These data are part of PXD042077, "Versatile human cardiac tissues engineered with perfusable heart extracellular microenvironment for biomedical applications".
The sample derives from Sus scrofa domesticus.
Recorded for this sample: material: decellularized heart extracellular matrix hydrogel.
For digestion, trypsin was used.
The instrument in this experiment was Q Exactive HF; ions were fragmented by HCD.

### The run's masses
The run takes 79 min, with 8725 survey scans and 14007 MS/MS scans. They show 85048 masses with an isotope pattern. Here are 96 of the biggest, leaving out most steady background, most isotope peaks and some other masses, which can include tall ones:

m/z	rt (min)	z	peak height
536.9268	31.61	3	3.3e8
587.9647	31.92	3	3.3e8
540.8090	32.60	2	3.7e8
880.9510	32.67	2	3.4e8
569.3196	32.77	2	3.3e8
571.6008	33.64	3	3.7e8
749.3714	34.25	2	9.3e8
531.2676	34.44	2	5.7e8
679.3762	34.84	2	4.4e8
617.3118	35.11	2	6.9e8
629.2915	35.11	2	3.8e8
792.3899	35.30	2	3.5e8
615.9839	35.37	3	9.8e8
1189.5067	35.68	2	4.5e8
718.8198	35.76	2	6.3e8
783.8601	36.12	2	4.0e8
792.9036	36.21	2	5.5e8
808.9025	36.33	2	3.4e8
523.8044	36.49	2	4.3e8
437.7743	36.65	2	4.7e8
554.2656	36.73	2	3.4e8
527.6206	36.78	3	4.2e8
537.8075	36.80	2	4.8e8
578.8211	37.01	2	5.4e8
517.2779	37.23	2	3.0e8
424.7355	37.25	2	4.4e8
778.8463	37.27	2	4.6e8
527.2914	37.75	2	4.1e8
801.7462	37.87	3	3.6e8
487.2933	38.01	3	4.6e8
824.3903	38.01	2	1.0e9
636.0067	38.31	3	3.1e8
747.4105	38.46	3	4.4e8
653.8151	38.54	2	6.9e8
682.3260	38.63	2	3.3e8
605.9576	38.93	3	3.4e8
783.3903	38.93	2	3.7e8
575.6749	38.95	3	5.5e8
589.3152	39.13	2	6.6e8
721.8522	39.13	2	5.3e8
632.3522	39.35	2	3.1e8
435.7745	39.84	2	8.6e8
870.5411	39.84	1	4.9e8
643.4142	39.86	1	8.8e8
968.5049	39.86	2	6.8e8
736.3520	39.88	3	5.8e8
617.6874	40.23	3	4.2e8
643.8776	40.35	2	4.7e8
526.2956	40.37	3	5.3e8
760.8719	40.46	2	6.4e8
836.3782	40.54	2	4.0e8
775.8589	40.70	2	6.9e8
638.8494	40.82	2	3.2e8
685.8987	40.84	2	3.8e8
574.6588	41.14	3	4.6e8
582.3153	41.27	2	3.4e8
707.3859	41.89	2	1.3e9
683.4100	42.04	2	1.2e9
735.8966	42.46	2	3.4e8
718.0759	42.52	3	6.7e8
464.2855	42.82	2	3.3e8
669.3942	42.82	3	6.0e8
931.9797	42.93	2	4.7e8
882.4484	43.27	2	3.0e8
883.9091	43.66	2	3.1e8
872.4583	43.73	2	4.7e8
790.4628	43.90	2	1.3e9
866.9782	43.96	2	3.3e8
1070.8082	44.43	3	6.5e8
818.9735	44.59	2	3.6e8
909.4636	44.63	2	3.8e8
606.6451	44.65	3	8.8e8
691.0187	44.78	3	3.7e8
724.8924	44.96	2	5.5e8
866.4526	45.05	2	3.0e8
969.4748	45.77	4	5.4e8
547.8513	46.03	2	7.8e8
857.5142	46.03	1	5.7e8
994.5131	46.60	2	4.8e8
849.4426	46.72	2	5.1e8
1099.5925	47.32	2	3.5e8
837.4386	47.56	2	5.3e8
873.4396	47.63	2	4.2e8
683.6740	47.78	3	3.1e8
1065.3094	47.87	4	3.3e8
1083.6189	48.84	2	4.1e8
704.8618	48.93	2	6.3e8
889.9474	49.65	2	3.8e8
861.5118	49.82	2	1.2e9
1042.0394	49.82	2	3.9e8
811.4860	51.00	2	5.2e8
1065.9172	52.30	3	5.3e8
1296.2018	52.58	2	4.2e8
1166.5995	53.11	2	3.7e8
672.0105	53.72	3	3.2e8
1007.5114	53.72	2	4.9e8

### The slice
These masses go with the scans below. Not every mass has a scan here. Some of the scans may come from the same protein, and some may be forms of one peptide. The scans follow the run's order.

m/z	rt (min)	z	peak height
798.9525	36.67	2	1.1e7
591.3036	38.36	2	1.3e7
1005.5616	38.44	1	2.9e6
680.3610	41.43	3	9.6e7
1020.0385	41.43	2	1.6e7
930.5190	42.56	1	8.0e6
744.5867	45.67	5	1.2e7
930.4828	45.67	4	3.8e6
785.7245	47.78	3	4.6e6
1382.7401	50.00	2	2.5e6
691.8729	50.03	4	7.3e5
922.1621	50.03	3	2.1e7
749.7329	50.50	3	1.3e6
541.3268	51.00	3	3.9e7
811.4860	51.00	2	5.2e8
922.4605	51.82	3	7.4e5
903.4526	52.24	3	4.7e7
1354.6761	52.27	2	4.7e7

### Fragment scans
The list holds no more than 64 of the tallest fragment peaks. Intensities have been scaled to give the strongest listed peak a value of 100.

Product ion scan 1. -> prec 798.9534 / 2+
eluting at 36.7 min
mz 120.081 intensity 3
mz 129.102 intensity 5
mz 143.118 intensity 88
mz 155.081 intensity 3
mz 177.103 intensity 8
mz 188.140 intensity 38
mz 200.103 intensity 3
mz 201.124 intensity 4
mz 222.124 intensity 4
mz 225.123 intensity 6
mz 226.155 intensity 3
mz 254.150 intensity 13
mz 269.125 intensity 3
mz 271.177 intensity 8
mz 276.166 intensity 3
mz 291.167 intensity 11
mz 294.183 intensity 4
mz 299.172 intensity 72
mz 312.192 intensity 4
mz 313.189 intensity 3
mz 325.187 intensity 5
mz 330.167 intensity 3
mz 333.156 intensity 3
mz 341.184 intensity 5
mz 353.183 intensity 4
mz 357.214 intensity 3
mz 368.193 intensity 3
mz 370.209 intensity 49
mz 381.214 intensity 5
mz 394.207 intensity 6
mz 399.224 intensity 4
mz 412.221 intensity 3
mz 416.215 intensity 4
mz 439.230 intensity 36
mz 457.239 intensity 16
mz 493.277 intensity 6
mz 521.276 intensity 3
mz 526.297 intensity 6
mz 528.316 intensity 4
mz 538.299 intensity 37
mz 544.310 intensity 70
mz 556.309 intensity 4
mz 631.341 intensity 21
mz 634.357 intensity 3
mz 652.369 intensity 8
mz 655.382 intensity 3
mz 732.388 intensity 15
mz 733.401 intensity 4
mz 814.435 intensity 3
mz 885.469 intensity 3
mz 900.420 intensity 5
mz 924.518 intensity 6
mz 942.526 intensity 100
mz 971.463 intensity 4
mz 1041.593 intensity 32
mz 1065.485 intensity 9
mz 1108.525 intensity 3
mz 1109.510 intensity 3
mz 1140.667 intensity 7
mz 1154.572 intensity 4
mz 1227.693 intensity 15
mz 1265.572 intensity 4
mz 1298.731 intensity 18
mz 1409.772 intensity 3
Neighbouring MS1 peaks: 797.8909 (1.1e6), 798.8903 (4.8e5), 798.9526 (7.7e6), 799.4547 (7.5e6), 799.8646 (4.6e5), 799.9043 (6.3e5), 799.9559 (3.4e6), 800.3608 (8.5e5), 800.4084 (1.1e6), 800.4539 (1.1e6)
Fragment annotation: y3 +SGK (291.167) | y6 +PGV (544.310) | y7 +S (631.341) | y8 +T (732.388) | y10 +PL (942.526) | y11 +V (1041.593) | y12 +V (1140.667) | y13 +S (1227.693) | y14 +A (1298.731) | b2 +[Carbamidomethyl]-LQ (299.172) | b3 +A (370.209) | b4 +S (457.239) | b5 +V (556.309) | b6 +V (655.382) | y1-H2O (129.102) | y6-H2O (526.297) | y10-H2O (924.518) | y15-NH3 (1409.772) | b3-NH3 (353.183) | b4-H2O (439.230) | b5-H2O (538.299) | a1 (143.118) | a2 (271.177) | a5 (528.316) | int(PG) (155.081) | int(QA) (200.103) | int(PGV) (254.150) | int(PLT-H2O) (294.183) | int(PLT) (312.192) | int(SPGV) (341.184) | int(ASVV) (357.214) | int(PLTS) (399.224)
Ranking:
  [Carbamidomethyl]-LQASVVPLTSPGVSGK (confidence 0.75)
  something else (confidence 0.25)
From: a variant or close relative of Collagen alpha-3(VI) chain (COL6A3, A0A8D0XST9), if the peptide is right

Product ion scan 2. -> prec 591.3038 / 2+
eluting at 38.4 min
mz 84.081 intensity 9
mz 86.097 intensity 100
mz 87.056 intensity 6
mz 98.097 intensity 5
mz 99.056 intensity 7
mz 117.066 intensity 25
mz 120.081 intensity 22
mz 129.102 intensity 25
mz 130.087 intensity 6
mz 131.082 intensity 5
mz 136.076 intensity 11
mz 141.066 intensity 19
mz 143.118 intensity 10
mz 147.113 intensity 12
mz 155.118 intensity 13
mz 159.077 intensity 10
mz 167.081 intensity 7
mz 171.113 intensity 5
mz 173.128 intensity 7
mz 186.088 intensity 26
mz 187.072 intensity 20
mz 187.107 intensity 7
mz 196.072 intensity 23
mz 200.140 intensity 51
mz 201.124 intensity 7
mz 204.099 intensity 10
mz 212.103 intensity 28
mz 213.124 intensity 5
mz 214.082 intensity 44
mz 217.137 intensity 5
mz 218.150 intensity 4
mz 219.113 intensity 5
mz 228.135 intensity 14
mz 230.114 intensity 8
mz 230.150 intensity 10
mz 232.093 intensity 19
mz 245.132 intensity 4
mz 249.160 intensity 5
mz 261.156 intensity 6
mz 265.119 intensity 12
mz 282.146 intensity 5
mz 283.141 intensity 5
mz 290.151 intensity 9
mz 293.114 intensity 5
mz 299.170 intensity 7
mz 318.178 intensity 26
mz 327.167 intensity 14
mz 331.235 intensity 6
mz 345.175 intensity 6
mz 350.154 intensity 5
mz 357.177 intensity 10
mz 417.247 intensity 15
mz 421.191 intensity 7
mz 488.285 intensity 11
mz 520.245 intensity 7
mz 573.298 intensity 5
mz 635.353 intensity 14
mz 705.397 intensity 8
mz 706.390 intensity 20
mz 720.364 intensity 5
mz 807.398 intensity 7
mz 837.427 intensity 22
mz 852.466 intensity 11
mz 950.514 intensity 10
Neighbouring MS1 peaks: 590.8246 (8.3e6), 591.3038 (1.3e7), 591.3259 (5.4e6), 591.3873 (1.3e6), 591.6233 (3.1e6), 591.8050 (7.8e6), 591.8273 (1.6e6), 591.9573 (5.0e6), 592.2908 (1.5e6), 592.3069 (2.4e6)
Fragment annotation: y1 +K (147.113) | y2 +N (261.156) | y3 +G (318.178) | y4 +V (417.247) | y5 +A (488.285) | y6 +F (635.353) | y7 +A (706.390) | y8 +M (837.427) | y9 +I (950.514) | b2 +[Carbamidomethyl]-SS (232.093) | b3 +I (345.175) | y1-H2O (129.102) | y1-NH3 (130.087) | b2-H2O (214.082) | b3-H2O (327.167) | a1 (117.066) | a2 (204.099) | int(AV-CO) (143.118) | int(AV) (171.113) | int(SI-CO) (173.128) | int(SI) (201.124) | int(IM-CO) (217.137) | int(AF) (219.113) | int(AVG) (228.135) | int(IM) (245.132) | int(AFA) (290.151) | int(MAF) (350.154) | int(MAFA) (421.191) | imm K-NH3 (84.081) | imm L/I (86.097) | imm N (87.056) | imm F (120.081)
Ranking:
  [Carbamidomethyl]-SSIMAFAVGNK (confidence 0.70)
  something else (confidence 0.30)
From: Collagen alpha-3(VI) chain (COL6A3, A0A8D0XST9), if the peptide is right

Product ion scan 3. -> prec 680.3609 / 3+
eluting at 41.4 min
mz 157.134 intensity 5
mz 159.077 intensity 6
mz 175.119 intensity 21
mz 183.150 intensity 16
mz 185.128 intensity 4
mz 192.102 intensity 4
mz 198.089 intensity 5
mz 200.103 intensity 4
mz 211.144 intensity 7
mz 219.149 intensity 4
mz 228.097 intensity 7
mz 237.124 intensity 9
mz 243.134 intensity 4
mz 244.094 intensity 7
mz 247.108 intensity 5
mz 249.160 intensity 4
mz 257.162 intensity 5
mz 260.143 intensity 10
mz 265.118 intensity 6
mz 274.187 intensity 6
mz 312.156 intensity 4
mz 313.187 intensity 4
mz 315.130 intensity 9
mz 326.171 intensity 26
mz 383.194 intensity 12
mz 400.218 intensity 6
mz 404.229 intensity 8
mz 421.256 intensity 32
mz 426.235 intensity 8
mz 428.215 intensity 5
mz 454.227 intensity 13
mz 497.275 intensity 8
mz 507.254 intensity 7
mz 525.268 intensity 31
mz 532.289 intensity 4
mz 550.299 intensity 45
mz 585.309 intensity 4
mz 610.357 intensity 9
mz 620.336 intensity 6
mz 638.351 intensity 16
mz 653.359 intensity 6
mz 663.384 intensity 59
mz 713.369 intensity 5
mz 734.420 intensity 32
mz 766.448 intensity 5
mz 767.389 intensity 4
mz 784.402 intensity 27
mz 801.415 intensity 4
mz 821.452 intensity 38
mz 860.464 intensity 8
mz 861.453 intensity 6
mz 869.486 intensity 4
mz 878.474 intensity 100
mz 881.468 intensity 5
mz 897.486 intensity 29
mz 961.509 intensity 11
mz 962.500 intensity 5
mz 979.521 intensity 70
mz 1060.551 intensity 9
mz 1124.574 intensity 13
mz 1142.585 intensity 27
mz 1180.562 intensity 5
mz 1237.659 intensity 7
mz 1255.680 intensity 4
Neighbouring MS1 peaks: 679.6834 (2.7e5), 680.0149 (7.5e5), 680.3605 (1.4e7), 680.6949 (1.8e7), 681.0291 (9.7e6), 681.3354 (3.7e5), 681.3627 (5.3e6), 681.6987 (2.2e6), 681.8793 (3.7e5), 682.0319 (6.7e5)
Fragment annotation: y1 +R (175.119) | y2 +V (274.187) | y3 +F (421.256) | y4 +E (550.299) | y5 +L (663.384) | y6 +A (734.420) | y7 +S (821.452) | y8 +G (878.474) | y9 +T (979.521) | y10 +Y (1142.585) | y11 +L (1255.680) | b2 +MK (260.143) | b5 +PLD (585.309) | b7 +GA (713.369) | b8 +A (784.402) | b9 +L (897.486) | b10 +Y (1060.551) | y2-NH3 (257.162) | y3-NH3 (404.229) | y4-H2O (532.289) | y8-H2O (860.464) | y8-NH3 (861.453) | y9-H2O (961.509) | y9-NH3 (962.500) | y10-H2O (1124.574) | y11-H2O (1237.659) | y17-H2O 2+ (881.468) | a9 (869.486) | int(AL-CO) (157.134) | int(TG) (159.077) | int(PL-CO) (183.150) | int(AL) (185.128) | int(GAA) (200.103) | int(PL) (211.144) | int(YT-CO) (237.124) | int(LE) (243.134) | int(DGA) (244.094) | int(YT-H2O) (247.108) | int(YT) (265.118) | int(GAAL) (313.187) | int(DGAA) (315.130) | int(PLD) (326.171) | int(PLDG) (383.194) | int(PLDGA) (454.227) | int(PLDGAA) (525.268)
Ranking:
  MKPLDGAALYTGSALEFVR (confidence 0.99)
From: Collagen alpha-3(VI) chain (COL6A3, A0A8D0XST9)

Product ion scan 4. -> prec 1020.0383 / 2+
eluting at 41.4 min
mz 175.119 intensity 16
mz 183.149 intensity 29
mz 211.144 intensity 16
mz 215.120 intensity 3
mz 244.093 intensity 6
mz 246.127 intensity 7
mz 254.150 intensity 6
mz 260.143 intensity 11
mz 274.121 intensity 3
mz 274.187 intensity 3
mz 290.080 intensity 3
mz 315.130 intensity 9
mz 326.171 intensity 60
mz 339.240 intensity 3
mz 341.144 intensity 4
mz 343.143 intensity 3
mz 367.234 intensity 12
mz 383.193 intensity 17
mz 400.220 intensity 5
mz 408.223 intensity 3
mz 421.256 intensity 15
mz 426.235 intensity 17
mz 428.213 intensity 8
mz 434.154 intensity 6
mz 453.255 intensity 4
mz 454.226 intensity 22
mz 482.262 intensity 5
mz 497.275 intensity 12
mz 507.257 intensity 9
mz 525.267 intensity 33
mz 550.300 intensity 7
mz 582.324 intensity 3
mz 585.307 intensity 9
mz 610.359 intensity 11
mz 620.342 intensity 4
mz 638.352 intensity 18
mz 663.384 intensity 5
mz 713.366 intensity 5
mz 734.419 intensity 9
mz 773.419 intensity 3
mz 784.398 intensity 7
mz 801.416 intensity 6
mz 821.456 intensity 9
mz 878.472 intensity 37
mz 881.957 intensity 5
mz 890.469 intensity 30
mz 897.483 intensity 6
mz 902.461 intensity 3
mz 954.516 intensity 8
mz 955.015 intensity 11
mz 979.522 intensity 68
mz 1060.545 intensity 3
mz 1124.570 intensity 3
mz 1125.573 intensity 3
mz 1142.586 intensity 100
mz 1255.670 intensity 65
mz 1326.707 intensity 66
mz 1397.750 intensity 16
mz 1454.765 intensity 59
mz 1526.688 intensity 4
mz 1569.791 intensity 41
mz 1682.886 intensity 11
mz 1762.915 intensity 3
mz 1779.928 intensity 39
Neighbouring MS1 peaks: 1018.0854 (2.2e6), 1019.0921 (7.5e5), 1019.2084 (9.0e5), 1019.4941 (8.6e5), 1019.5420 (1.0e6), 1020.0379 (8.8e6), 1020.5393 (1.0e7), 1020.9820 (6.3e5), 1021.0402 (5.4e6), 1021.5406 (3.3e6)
The same neutral mass as scan 3, in a different charge state and at about the same time. The peaks in common include that scan's y4, y5, y6, y7, y8, y9, y10 and y11.
Fragment annotation: y1 +R (175.119) | y2 +V (274.187) | y3 +F (421.256) | y4 +E (550.300) | y5 +L (663.384) | y6 +A (734.419) | y7 +S (821.456) | y8 +G (878.472) | y9 +T (979.522) | y10 +Y (1142.586) | y11 +L (1255.670) | y12 +A (1326.707) | y13 +A (1397.750) | y14 +G (1454.765) | y15 +D (1569.791) | y16 +L (1682.886) | y17 +P (1779.928) | y17 2+ (890.469) | y18 2+ +K (954.516) | b2 +MK (260.143) | b5 +PLD (585.307) | b7 +GA (713.366) | b8 +A (784.398) | b9 +L (897.483) | b10 +Y (1060.545) | y10-H2O (1124.570) | y17-NH3 (1762.915) | y17-NH3 2+ (881.957) | b4-NH3 (453.255) | int(PL-CO) (183.149) | int(PL) (211.144) | int(DGA) (244.093) | int(DGAA) (315.130) | int(PLD) (326.171) | int(KPL) (339.240) | int(PLDG) (383.193) | int(PLDGA) (454.226) | int(PLDGAA) (525.267) | y18 2+ M+1 (955.015) | y10-H2O M+1 (1125.573)
Ranking:
  MKPLDGAALYTGSALEFVR (confidence 0.99)
From: Collagen alpha-3(VI) chain (COL6A3, A0A8D0XST9)

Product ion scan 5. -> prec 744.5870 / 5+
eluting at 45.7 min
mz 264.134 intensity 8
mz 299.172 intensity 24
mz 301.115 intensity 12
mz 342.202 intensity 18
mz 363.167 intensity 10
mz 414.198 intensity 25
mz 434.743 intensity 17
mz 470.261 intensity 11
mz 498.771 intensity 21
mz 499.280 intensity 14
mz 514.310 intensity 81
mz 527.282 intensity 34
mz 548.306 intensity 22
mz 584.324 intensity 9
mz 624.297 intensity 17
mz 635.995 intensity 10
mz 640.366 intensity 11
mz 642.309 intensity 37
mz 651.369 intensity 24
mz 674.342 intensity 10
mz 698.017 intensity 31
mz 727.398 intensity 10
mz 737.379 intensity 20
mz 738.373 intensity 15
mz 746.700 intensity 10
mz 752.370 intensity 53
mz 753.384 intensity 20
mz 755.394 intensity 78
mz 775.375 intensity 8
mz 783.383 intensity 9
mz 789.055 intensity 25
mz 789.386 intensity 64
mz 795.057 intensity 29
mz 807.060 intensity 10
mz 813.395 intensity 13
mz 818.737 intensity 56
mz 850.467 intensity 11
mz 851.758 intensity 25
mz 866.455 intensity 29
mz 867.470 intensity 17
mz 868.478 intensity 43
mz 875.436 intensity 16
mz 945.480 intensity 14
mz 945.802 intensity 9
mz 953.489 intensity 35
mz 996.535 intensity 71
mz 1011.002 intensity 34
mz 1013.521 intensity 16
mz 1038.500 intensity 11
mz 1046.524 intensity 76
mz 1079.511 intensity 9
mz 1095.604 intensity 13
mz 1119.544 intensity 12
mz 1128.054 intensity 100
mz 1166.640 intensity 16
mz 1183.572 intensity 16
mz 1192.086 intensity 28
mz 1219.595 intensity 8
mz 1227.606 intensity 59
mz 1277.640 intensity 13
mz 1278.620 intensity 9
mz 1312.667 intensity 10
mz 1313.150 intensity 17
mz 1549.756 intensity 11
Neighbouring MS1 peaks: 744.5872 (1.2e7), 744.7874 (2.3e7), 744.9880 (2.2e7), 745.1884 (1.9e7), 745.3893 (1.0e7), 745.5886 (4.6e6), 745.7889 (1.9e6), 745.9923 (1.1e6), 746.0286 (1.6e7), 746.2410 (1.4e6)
Fragment annotation: y4 (514.310) | y5 +H (651.369) | y7 +NT (866.455) | y8 +F (1013.521) | y12 (1549.756) | y12 2+ (775.375) | y15 2+ +TVR (953.489) | y15 3+ (635.995) | y16 2+ +D (1011.002) | y16 3+ (674.342) | y17 2+ +A (1046.524) | y17 3+ (698.017) | y18 2+ +Y (1128.054) | y18 3+ (752.370) | y19 2+ +Q (1192.086) | y19 3+ (795.057) | y20 2+ +A (1227.606) | y20 3+ (818.737) | y21 3+ +V (851.758) | y22 3+ +A (875.436) | b3 +LDI (342.202) | b5 +GQ (527.282) | b6 +D (642.309) | b7 +L (755.394) | b8 +I (868.478) | b9 +Q (996.535) | b10 +V (1095.604) | b11 +A (1166.640) | y18-NH3 2+ (1119.544) | y19-NH3 2+ (1183.572) | b6-H2O (624.297) | b7-H2O (737.379) | b7-NH3 (738.373) | b8-H2O (850.467) | a7 (727.398) | int(IGQ) (299.172) | int(GQD) (301.115) | int(AQY) (363.167) | int(DIGQ) (414.198) | int(QDLI) (470.261)
Ranking:
  LDIGQDLIQVAVAQYADTVRPEFYFNTHPNKR (confidence 0.99)
From: Collagen alpha-3(VI) chain (COL6A3, A0A8D0XST9)

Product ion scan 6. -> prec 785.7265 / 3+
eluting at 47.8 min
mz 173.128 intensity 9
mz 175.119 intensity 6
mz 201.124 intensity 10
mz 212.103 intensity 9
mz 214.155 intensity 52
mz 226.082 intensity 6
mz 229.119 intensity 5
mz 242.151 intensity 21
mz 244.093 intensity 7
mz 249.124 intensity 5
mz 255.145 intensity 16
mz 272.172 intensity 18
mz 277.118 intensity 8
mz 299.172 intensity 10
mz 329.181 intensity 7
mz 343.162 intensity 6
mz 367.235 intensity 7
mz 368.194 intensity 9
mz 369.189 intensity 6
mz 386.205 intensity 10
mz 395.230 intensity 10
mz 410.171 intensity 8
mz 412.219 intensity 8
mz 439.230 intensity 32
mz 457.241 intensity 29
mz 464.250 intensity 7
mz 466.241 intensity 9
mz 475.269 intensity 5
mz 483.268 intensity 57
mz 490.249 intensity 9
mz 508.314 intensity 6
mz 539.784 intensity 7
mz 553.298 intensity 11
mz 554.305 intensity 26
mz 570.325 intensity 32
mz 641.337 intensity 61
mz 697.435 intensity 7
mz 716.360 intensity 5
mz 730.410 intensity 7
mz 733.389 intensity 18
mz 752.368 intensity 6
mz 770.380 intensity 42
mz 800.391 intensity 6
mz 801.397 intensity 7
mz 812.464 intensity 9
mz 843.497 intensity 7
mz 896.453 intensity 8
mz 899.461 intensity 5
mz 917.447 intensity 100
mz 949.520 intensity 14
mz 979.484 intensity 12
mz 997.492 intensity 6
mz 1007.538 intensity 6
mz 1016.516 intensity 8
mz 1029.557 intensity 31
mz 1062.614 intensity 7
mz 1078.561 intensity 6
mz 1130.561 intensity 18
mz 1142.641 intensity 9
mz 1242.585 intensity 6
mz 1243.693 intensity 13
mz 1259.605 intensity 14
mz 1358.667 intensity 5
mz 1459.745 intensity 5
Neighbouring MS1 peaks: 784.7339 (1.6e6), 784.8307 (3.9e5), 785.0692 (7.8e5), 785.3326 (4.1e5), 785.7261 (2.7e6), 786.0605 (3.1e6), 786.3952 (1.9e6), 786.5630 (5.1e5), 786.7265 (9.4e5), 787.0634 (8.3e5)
Fragment annotation: y1 +R (175.119) | y2 +P (272.172) | y4 +PN (483.268) | y5 +A (554.305) | y6 +S (641.337) | y7 +E (770.380) | y8 +F (917.447) | y9 +V (1016.516) | y10 +N (1130.561) | y11 +E (1259.605) | y12 +V (1358.667) | b2 +[Carbamidomethyl]-AL (242.151) | b3 +G (299.172) | b4 +S (386.205) | b5 +A (457.241) | b6 +I (570.325) | b7 +Y (733.389) | b8 +Y (896.453) | b9 +T (997.492) | y2-NH3 (255.145) | y3-NH3 (369.189) | y4-NH3 (466.241) | y7-H2O (752.368) | y11-NH3 (1242.585) | b4-H2O (368.194) | b5-H2O (439.230) | b9-H2O (979.484) | b10-H2O (1078.561) | a2 (214.155) | int(TV-CO) (173.128) | int(TV) (201.124) | int(PN) (212.103) | int(EN-H2O) (226.082) | int(VE) (229.119) | int(EN) (244.093) | int(FE-CO) (249.124) | int(FE) (277.118) | int(LGSA) (329.181) | int(VEN) (343.162)
Ranking:
  [Carbamidomethyl]-ALGSAIYYTVENVFESAPNPR (confidence 0.55)
  something else (confidence 0.45)
From: a variant or close relative of Collagen alpha-3(VI) chain (COL6A3, A0A8D0XST9), if the peptide is right

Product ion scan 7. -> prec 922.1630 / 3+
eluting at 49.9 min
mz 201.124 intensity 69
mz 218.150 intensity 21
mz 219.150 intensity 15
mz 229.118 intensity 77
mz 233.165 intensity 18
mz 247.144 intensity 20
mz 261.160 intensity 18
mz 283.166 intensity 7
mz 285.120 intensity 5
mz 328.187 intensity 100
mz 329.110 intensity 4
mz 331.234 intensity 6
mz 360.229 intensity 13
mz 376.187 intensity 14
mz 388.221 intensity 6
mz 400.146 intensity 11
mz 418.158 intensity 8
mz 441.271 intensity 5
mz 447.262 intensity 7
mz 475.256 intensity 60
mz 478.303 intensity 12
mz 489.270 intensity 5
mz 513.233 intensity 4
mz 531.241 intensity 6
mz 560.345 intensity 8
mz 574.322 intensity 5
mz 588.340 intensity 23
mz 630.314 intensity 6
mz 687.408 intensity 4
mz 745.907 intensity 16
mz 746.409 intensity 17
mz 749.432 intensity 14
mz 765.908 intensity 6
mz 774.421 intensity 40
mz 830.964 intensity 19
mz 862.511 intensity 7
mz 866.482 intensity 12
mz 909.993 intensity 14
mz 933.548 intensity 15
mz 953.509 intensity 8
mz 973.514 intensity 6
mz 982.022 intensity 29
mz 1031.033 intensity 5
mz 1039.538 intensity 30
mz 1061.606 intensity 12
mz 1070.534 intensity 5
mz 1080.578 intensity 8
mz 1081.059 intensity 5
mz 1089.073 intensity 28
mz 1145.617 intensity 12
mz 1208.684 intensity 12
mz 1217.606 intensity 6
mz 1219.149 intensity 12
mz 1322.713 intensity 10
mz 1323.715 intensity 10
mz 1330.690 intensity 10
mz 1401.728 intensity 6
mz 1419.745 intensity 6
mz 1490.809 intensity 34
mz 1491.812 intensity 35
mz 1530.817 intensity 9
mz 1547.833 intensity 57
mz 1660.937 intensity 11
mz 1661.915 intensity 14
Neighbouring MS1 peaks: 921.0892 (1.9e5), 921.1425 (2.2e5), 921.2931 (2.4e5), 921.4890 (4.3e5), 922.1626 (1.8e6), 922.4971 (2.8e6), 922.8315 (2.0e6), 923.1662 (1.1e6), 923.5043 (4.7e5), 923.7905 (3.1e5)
Fragment annotation: y2 +AK (218.150) | y3 +I (331.234) | y4 +F (478.303) | y6 +RD (749.432) | y7 +I (862.511) | y8 +A (933.548) | y9 +Q (1061.606) | y10 +F (1208.684) | y11 +N (1322.713) | y13 +PA (1490.809) | y13 2+ (745.907) | y14 +G (1547.833) | y14 2+ (774.421) | y15 2+ +L (830.964) | y16 2+ +A (866.482) | y17 2+ +S (909.993) | y18 2+ +S (953.509) | y19 2+ +G (982.022) | y20 2+ +D (1039.538) | y21 2+ +V (1089.073) | y22 2+ +L (1145.617) | y23 2+ +F (1219.149) | b2 +DI (229.118) | b3 +V (328.187) | b4 +F (475.256) | b5 +L (588.340) | b6 +V (687.408) | y14-NH3 (1530.817) | y14-NH3 2+ (765.908) | y19-NH3 2+ (973.514) | y20-NH3 2+ (1031.033) | a2 (201.124) | a4 (447.262) | a5 (560.345) | int(VF-CO) (219.150) | int(FL-CO) (233.165) | int(VF) (247.144) | int(FL) (261.160) | int(IVF) (360.229) | int(DFI) (376.187) | y13 2+ M+1 (746.409) | y11 M+1 (1323.715) | y13 M+1 (1491.812)
Ranking:
  DIVFLVDGSSALGPANFQAIRDFIAK (confidence 0.99)
From: Collagen alpha-3(VI) chain (COL6A3, A0A8D0XST9)

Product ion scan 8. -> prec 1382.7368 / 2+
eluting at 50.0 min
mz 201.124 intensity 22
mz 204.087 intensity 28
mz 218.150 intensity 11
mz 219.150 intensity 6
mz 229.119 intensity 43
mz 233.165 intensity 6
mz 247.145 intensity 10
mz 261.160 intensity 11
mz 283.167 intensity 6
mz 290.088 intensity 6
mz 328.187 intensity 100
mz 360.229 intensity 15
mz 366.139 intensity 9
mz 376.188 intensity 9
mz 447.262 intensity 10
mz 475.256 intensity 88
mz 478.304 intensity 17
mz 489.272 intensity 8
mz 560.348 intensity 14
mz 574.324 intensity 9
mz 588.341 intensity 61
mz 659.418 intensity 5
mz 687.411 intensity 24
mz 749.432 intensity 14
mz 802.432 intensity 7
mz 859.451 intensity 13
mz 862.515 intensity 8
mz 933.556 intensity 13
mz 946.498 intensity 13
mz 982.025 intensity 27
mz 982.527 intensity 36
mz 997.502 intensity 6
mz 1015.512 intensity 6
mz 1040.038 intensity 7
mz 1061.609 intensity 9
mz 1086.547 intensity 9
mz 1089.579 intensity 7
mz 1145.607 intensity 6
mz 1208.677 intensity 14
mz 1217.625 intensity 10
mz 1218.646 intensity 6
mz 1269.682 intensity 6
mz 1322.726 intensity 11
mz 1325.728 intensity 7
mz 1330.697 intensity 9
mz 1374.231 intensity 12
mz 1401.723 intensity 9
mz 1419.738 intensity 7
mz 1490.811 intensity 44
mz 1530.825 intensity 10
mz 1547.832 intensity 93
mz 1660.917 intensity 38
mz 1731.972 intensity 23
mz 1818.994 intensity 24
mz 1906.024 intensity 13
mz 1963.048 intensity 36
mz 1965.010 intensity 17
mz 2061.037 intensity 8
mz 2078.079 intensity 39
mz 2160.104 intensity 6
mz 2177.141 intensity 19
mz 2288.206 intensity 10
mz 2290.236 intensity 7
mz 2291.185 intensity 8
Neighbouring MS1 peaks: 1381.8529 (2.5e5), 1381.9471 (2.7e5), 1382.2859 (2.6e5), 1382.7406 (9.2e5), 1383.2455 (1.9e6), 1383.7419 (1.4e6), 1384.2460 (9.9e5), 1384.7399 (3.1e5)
Same neutral mass as scan 7, at another charge and at about the same time. The peaks in common include scan 7's y8, y9, y10, y11, y13, y14, y19 2+ and y22 2+.
Fragment annotation: y2 +AK (218.150) | y4 +FI (478.304) | y6 +RD (749.432) | y7 +I (862.515) | y8 +A (933.556) | y9 +Q (1061.609) | y10 +F (1208.677) | y11 +N (1322.726) | y13 +PA (1490.811) | y14 +G (1547.832) | y15 +L (1660.917) | y16 +A (1731.972) | y17 +S (1818.994) | y18 +S (1906.024) | y19 +G (1963.048) | y19 2+ (982.025) | y20 +D (2078.079) | y21 +V (2177.141) | y22 +L (2290.236) | y22 2+ (1145.607) | b2 +DI (229.119) | b3 +V (328.187) | b4 +F (475.256) | b5 +L (588.341) | b6 +V (687.411) | b7 +D (802.432) | b8 +G (859.451) | b9 +S (946.498) | y14-NH3 (1530.825) | y20-NH3 (2061.037) | y21-NH3 (2160.104) | b10-H2O (1015.512) | b11-H2O (1086.547) | a2 (201.124) | a4 (447.262) | a5 (560.348) | a6 (659.418) | parent-NH3 2+ (1374.231) | int(VF-CO) (219.150) | int(FL-CO) (233.165) | int(VF) (247.145) | int(FL) (261.160) | int(IVF) (360.229) | int(DFI) (376.188) | y19 2+ M+1 (982.527)
Ranking:
  DIVFLVDGSSALGPANFQAIRDFIAK (confidence 0.99)
From: Collagen alpha-3(VI) chain (COL6A3, A0A8D0XST9)

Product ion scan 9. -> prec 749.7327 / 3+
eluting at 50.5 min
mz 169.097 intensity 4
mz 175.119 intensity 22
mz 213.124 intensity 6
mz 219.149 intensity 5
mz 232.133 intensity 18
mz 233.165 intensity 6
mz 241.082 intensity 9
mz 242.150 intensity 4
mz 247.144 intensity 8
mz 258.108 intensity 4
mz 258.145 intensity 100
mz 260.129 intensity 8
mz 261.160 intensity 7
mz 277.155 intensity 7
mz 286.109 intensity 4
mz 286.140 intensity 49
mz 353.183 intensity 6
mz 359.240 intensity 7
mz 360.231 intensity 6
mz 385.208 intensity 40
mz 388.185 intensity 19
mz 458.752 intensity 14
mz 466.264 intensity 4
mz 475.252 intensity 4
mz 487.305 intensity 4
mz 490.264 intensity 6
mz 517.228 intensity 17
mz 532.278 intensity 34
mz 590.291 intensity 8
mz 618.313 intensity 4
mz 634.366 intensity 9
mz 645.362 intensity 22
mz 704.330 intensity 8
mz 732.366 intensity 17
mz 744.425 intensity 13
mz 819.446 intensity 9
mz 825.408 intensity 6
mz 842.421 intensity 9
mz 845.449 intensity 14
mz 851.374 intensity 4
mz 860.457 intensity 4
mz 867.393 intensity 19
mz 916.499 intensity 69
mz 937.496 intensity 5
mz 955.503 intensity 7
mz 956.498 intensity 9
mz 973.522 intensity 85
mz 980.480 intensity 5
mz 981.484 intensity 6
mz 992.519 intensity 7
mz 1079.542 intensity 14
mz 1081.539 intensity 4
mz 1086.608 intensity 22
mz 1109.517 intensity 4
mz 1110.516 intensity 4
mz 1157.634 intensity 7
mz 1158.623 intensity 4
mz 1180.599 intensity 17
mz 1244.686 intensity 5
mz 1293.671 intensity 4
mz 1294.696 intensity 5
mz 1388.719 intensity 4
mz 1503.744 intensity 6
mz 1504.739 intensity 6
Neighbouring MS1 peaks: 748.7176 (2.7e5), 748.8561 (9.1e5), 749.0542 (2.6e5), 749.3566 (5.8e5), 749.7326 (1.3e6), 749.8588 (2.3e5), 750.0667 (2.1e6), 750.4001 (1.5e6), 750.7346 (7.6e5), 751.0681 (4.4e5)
Fragment annotation: y1 +R (175.119) | y3 +AI (359.240) | y4 +Q (487.305) | y5 +F (634.366) | y7 +AN (819.446) | y8 +P (916.499) | y8 2+ (458.752) | y9 +G (973.522) | y10 +L (1086.608) | y11 +A (1157.634) | y12 +S (1244.686) | y14 +GS (1388.719) | y15 +D (1503.744) | b2 +[Carbamidomethyl]-DI (286.140) | b3 +V (385.208) | b4 +F (532.278) | b5 +L (645.362) | b6 +V (744.425) | y9-NH3 (956.498) | a2 (258.145) | int(PA) (169.097) | int(VF-CO) (219.149) | int(FL-CO) (233.165) | int(ALG) (242.150) | int(VF) (247.144) | int(FL) (261.160) | int(IVF) (360.231) | int(FLVD) (475.252) | y15 M+1 (1504.739)
Ranking:
  [Carbamidomethyl]-DIVFLVDGSSALGPANFQAIR (confidence 0.70)
  something else (confidence 0.30)
From: Collagen alpha-3(VI) chain (COL6A3, A0A8D0XST9), if the peptide is right

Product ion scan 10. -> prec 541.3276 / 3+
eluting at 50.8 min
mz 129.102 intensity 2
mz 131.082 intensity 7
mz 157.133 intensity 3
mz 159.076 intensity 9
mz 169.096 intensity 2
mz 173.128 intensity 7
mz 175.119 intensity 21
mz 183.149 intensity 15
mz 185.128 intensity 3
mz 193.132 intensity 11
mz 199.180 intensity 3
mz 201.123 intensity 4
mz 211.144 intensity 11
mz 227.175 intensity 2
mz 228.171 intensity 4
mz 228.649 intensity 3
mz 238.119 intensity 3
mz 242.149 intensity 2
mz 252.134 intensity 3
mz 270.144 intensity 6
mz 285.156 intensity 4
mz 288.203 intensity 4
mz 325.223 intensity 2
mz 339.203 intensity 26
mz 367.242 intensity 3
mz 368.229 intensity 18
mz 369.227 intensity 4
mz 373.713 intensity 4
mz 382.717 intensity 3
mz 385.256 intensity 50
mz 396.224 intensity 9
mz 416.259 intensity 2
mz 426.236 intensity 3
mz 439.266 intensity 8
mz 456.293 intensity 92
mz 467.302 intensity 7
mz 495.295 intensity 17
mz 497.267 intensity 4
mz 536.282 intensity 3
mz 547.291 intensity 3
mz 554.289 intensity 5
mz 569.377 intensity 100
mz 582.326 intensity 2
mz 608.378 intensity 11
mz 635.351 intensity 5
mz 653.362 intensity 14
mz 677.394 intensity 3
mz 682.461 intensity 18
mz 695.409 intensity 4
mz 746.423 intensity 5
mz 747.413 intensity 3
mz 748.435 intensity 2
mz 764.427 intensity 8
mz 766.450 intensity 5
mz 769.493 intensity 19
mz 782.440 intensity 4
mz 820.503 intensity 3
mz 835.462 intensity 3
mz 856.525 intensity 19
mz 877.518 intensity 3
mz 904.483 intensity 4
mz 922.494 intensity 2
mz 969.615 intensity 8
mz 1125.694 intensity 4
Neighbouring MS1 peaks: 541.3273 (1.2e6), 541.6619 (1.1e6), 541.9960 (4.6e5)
Fragment annotation: y1 +R (175.119) | y2 +L (288.203) | y3 +P (385.256) | y3 2+ (193.132) | y4 +A (456.293) | y4 2+ (228.649) | y5 +L (569.377) | y6 +L (682.461) | y7 +S (769.493) | y8 +S (856.525) | y9 +L (969.615) | y11 +GV (1125.694) | b2 +AS (159.076) | b5 +PLQ (497.267) | b6 +G (554.289) | b7 +V (653.362) | b8 +L (766.450) | y3-NH3 (368.229) | y4-NH3 (439.266) | b3-H2O (238.119) | b6-H2O (536.282) | b7-H2O (635.351) | b8-H2O (748.435) | b9-H2O (835.462) | b10-H2O (922.494) | a2 (131.082) | int(LA-CO) (157.133) | int(AP) (169.096) | int(LS-CO) (173.128) | int(PL-CO) (183.149) | int(LA) (185.128) | int(LL-CO) (199.180) | int(LS) (201.123) | int(PL) (211.144) | int(LL) (227.175) | int(LQ) (242.149) | int(QGV) (285.156) | int(PLQ) (339.203) | int(PLQG) (396.224) | int(SPLQ) (426.236) | int(PLQGV) (495.295) | int(PLQGVL) (608.378)
Ranking:
  ASPLQGVLSSLLAPLR (confidence 0.99)
From: Collagen alpha-3(VI) chain (COL6A3, A0A8D0XST9)

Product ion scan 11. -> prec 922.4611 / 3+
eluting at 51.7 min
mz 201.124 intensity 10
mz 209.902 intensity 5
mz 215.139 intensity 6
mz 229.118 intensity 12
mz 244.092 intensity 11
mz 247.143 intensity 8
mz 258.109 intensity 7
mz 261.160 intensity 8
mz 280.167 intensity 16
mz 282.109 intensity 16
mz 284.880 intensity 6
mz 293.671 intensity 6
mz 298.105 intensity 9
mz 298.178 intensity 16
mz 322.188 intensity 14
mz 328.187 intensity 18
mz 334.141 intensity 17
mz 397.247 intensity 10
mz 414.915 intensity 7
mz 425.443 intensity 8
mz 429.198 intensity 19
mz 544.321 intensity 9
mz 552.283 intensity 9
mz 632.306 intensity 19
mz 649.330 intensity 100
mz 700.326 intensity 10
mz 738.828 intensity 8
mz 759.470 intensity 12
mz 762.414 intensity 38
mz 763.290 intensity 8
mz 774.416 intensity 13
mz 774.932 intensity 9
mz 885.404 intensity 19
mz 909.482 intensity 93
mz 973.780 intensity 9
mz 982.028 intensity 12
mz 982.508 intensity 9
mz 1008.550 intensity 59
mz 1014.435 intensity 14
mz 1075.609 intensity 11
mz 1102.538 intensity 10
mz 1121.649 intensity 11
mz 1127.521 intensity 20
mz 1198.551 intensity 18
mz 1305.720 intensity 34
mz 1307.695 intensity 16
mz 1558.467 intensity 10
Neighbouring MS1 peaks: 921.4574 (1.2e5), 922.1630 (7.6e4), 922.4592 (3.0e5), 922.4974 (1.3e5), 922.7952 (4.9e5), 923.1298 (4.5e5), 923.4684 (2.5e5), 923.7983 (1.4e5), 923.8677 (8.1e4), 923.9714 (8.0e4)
Fragment annotation: y2 +FR (322.188) | y4 +TE (552.283) | y5 +P (649.330) | y6 +I (762.414) | y7 +F (909.482) | y8 +V (1008.550) | y11 +PSL (1305.720) | b3 +AAD (258.109) | b8 (885.404) | b9 +E (1014.435) | b10 +I (1127.521) | b11 +A (1198.551) | y5-NH3 (632.306) | int(SL) (201.124) | int(DQ) (244.092) | int(VF) (247.143) | int(FI) (261.160) | int(PSL-H2O) (280.167) | int(PSL) (298.178) | int(AFD) (334.141) | int(PSLV) (397.247) | int(ELE[Carbamidomethyl]) (429.198)
Ranking:
  AADQAELE[Carbamidomethyl]EIAFDPSLVFIPTEFR (confidence 0.25)
  AADQAE[Carbamidomethyl]LEEIAFDPSLVFIPTEFR (confidence 0.25)
  [Carbamidomethyl]-AADQAELEEIAFDPSLVFIPTEFR (confidence 0.10)
  AADQAELEE[Carbamidomethyl]IAFDPSLVFIPTEFR (confidence 0.05)
  something else (confidence 0.35)
The fragments leave the site open.
From: Collagen alpha-3(VI) chain (COL6A3, A0A8D0XST9), if the peptide is right

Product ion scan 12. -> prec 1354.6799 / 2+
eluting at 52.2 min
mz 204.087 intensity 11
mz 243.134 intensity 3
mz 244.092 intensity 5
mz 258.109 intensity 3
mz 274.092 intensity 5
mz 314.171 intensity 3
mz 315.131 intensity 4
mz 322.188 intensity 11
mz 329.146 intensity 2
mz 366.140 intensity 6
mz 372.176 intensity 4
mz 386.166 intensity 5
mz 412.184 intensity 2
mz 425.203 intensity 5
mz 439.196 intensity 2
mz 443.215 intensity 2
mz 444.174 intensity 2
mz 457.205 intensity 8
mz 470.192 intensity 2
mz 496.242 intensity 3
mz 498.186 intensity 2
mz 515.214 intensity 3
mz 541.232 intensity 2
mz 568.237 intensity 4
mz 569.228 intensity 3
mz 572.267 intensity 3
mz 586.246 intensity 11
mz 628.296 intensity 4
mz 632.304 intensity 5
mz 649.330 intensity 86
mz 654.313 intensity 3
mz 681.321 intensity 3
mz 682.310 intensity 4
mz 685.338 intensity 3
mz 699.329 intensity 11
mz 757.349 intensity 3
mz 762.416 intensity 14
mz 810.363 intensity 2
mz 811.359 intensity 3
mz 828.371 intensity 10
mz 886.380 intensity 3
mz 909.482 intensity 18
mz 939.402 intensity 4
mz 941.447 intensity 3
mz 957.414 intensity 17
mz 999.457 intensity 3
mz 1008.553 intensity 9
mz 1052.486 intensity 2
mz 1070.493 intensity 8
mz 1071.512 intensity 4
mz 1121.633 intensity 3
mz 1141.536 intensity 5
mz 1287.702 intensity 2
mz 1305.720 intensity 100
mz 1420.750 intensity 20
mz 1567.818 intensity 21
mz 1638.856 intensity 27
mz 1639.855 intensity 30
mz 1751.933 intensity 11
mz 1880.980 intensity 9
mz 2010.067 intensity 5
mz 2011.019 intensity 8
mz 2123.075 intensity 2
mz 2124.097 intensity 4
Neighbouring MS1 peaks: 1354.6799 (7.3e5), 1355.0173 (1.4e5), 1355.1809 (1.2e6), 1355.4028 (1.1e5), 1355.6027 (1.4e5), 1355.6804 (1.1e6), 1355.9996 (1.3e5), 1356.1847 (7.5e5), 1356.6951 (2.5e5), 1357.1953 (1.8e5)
Fragment annotation: y2 +FR (322.188) | y5 +PTE (649.330) | y6 +I (762.416) | y7 +F (909.482) | y8 +V (1008.553) | y9 +L (1121.633) | y11 +PS (1305.720) | y12 +D (1420.750) | y13 +F (1567.818) | y14 +A (1638.856) | y15 +I (1751.933) | y16 +E (1880.980) | b3 +AAD (258.109) | b4 +Q (386.166) | b5 +A (457.205) | b6 +E (586.246) | b7 +L (699.329) | b8 +E (828.371) | b9 +E (957.414) | b10 +I (1070.493) | b11 +A (1141.536) | y5-NH3 (632.304) | y11-H2O (1287.702) | b5-H2O (439.196) | b6-H2O (568.237) | b6-NH3 (569.228) | b7-H2O (681.321) | b7-NH3 (682.310) | b8-H2O (810.363) | b9-H2O (939.402) | b10-H2O (1052.486) | int(EL) (243.134) | int(DQ) (244.092) | int(AEL) (314.171) | int(ADQ) (315.131) | int(QAE) (329.146) | int(ELE) (372.176) | int(AELE) (443.215) | int(DQAE) (444.174) | y14 M+1 (1639.855)
Ranking:
  AADQAELEEIAFDPSLVFIPTEFR (confidence 0.99)
From: Collagen alpha-3(VI) chain (COL6A3, A0A8D0XST9)

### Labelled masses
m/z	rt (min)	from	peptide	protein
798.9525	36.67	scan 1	[Carbamidomethyl]-LQASVVPLTSPGVSGK (uncertain)	a variant or close relative of COL6A3, if the peptide is right
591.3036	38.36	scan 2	[Carbamidomethyl]-SSIMAFAVGNK (uncertain)	COL6A3, if the peptide is right
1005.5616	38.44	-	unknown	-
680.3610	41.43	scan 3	MKPLDGAALYTGSALEFVR	COL6A3
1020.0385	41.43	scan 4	MKPLDGAALYTGSALEFVR	COL6A3
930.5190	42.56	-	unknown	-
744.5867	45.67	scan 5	LDIGQDLIQVAVAQYADTVRPEFYFNTHPNKR	COL6A3
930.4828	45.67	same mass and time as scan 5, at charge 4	LDIGQDLIQVAVAQYADTVRPEFYFNTHPNKR	COL6A3
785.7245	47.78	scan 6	[Carbamidomethyl]-ALGSAIYYTVENVFESAPNPR (uncertain)	a variant or close relative of COL6A3, if the peptide is right
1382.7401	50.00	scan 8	DIVFLVDGSSALGPANFQAIRDFIAK	COL6A3
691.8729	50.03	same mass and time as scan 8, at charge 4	DIVFLVDGSSALGPANFQAIRDFIAK	COL6A3
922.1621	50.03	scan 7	DIVFLVDGSSALGPANFQAIRDFIAK	COL6A3
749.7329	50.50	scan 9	[Carbamidomethyl]-DIVFLVDGSSALGPANFQAIR (uncertain)	COL6A3, if the peptide is right
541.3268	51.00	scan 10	ASPLQGVLSSLLAPLR	COL6A3
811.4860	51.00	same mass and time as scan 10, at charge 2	ASPLQGVLSSLLAPLR	COL6A3
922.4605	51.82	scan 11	AADQAELE[Carbamidomethyl]EIAFDPSLVFIPTEFR (only a guess)	COL6A3, if the peptide is right
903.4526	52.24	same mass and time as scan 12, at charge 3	AADQAELEEIAFDPSLVFIPTEFR	COL6A3
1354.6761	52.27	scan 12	AADQAELEEIAFDPSLVFIPTEFR	COL6A3

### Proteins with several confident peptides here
- Scans 3, 4, 5, 7, 8, 10 and 12: 5 peptides of Collagen alpha-3(VI) chain (COL6A3, A0A8D0XST9). These scans cover residues 444-469, 474-505, 514-532 and 585-624 of its 3191 residues. Scans 1, 2, 6, 9 and 11 may belong here too.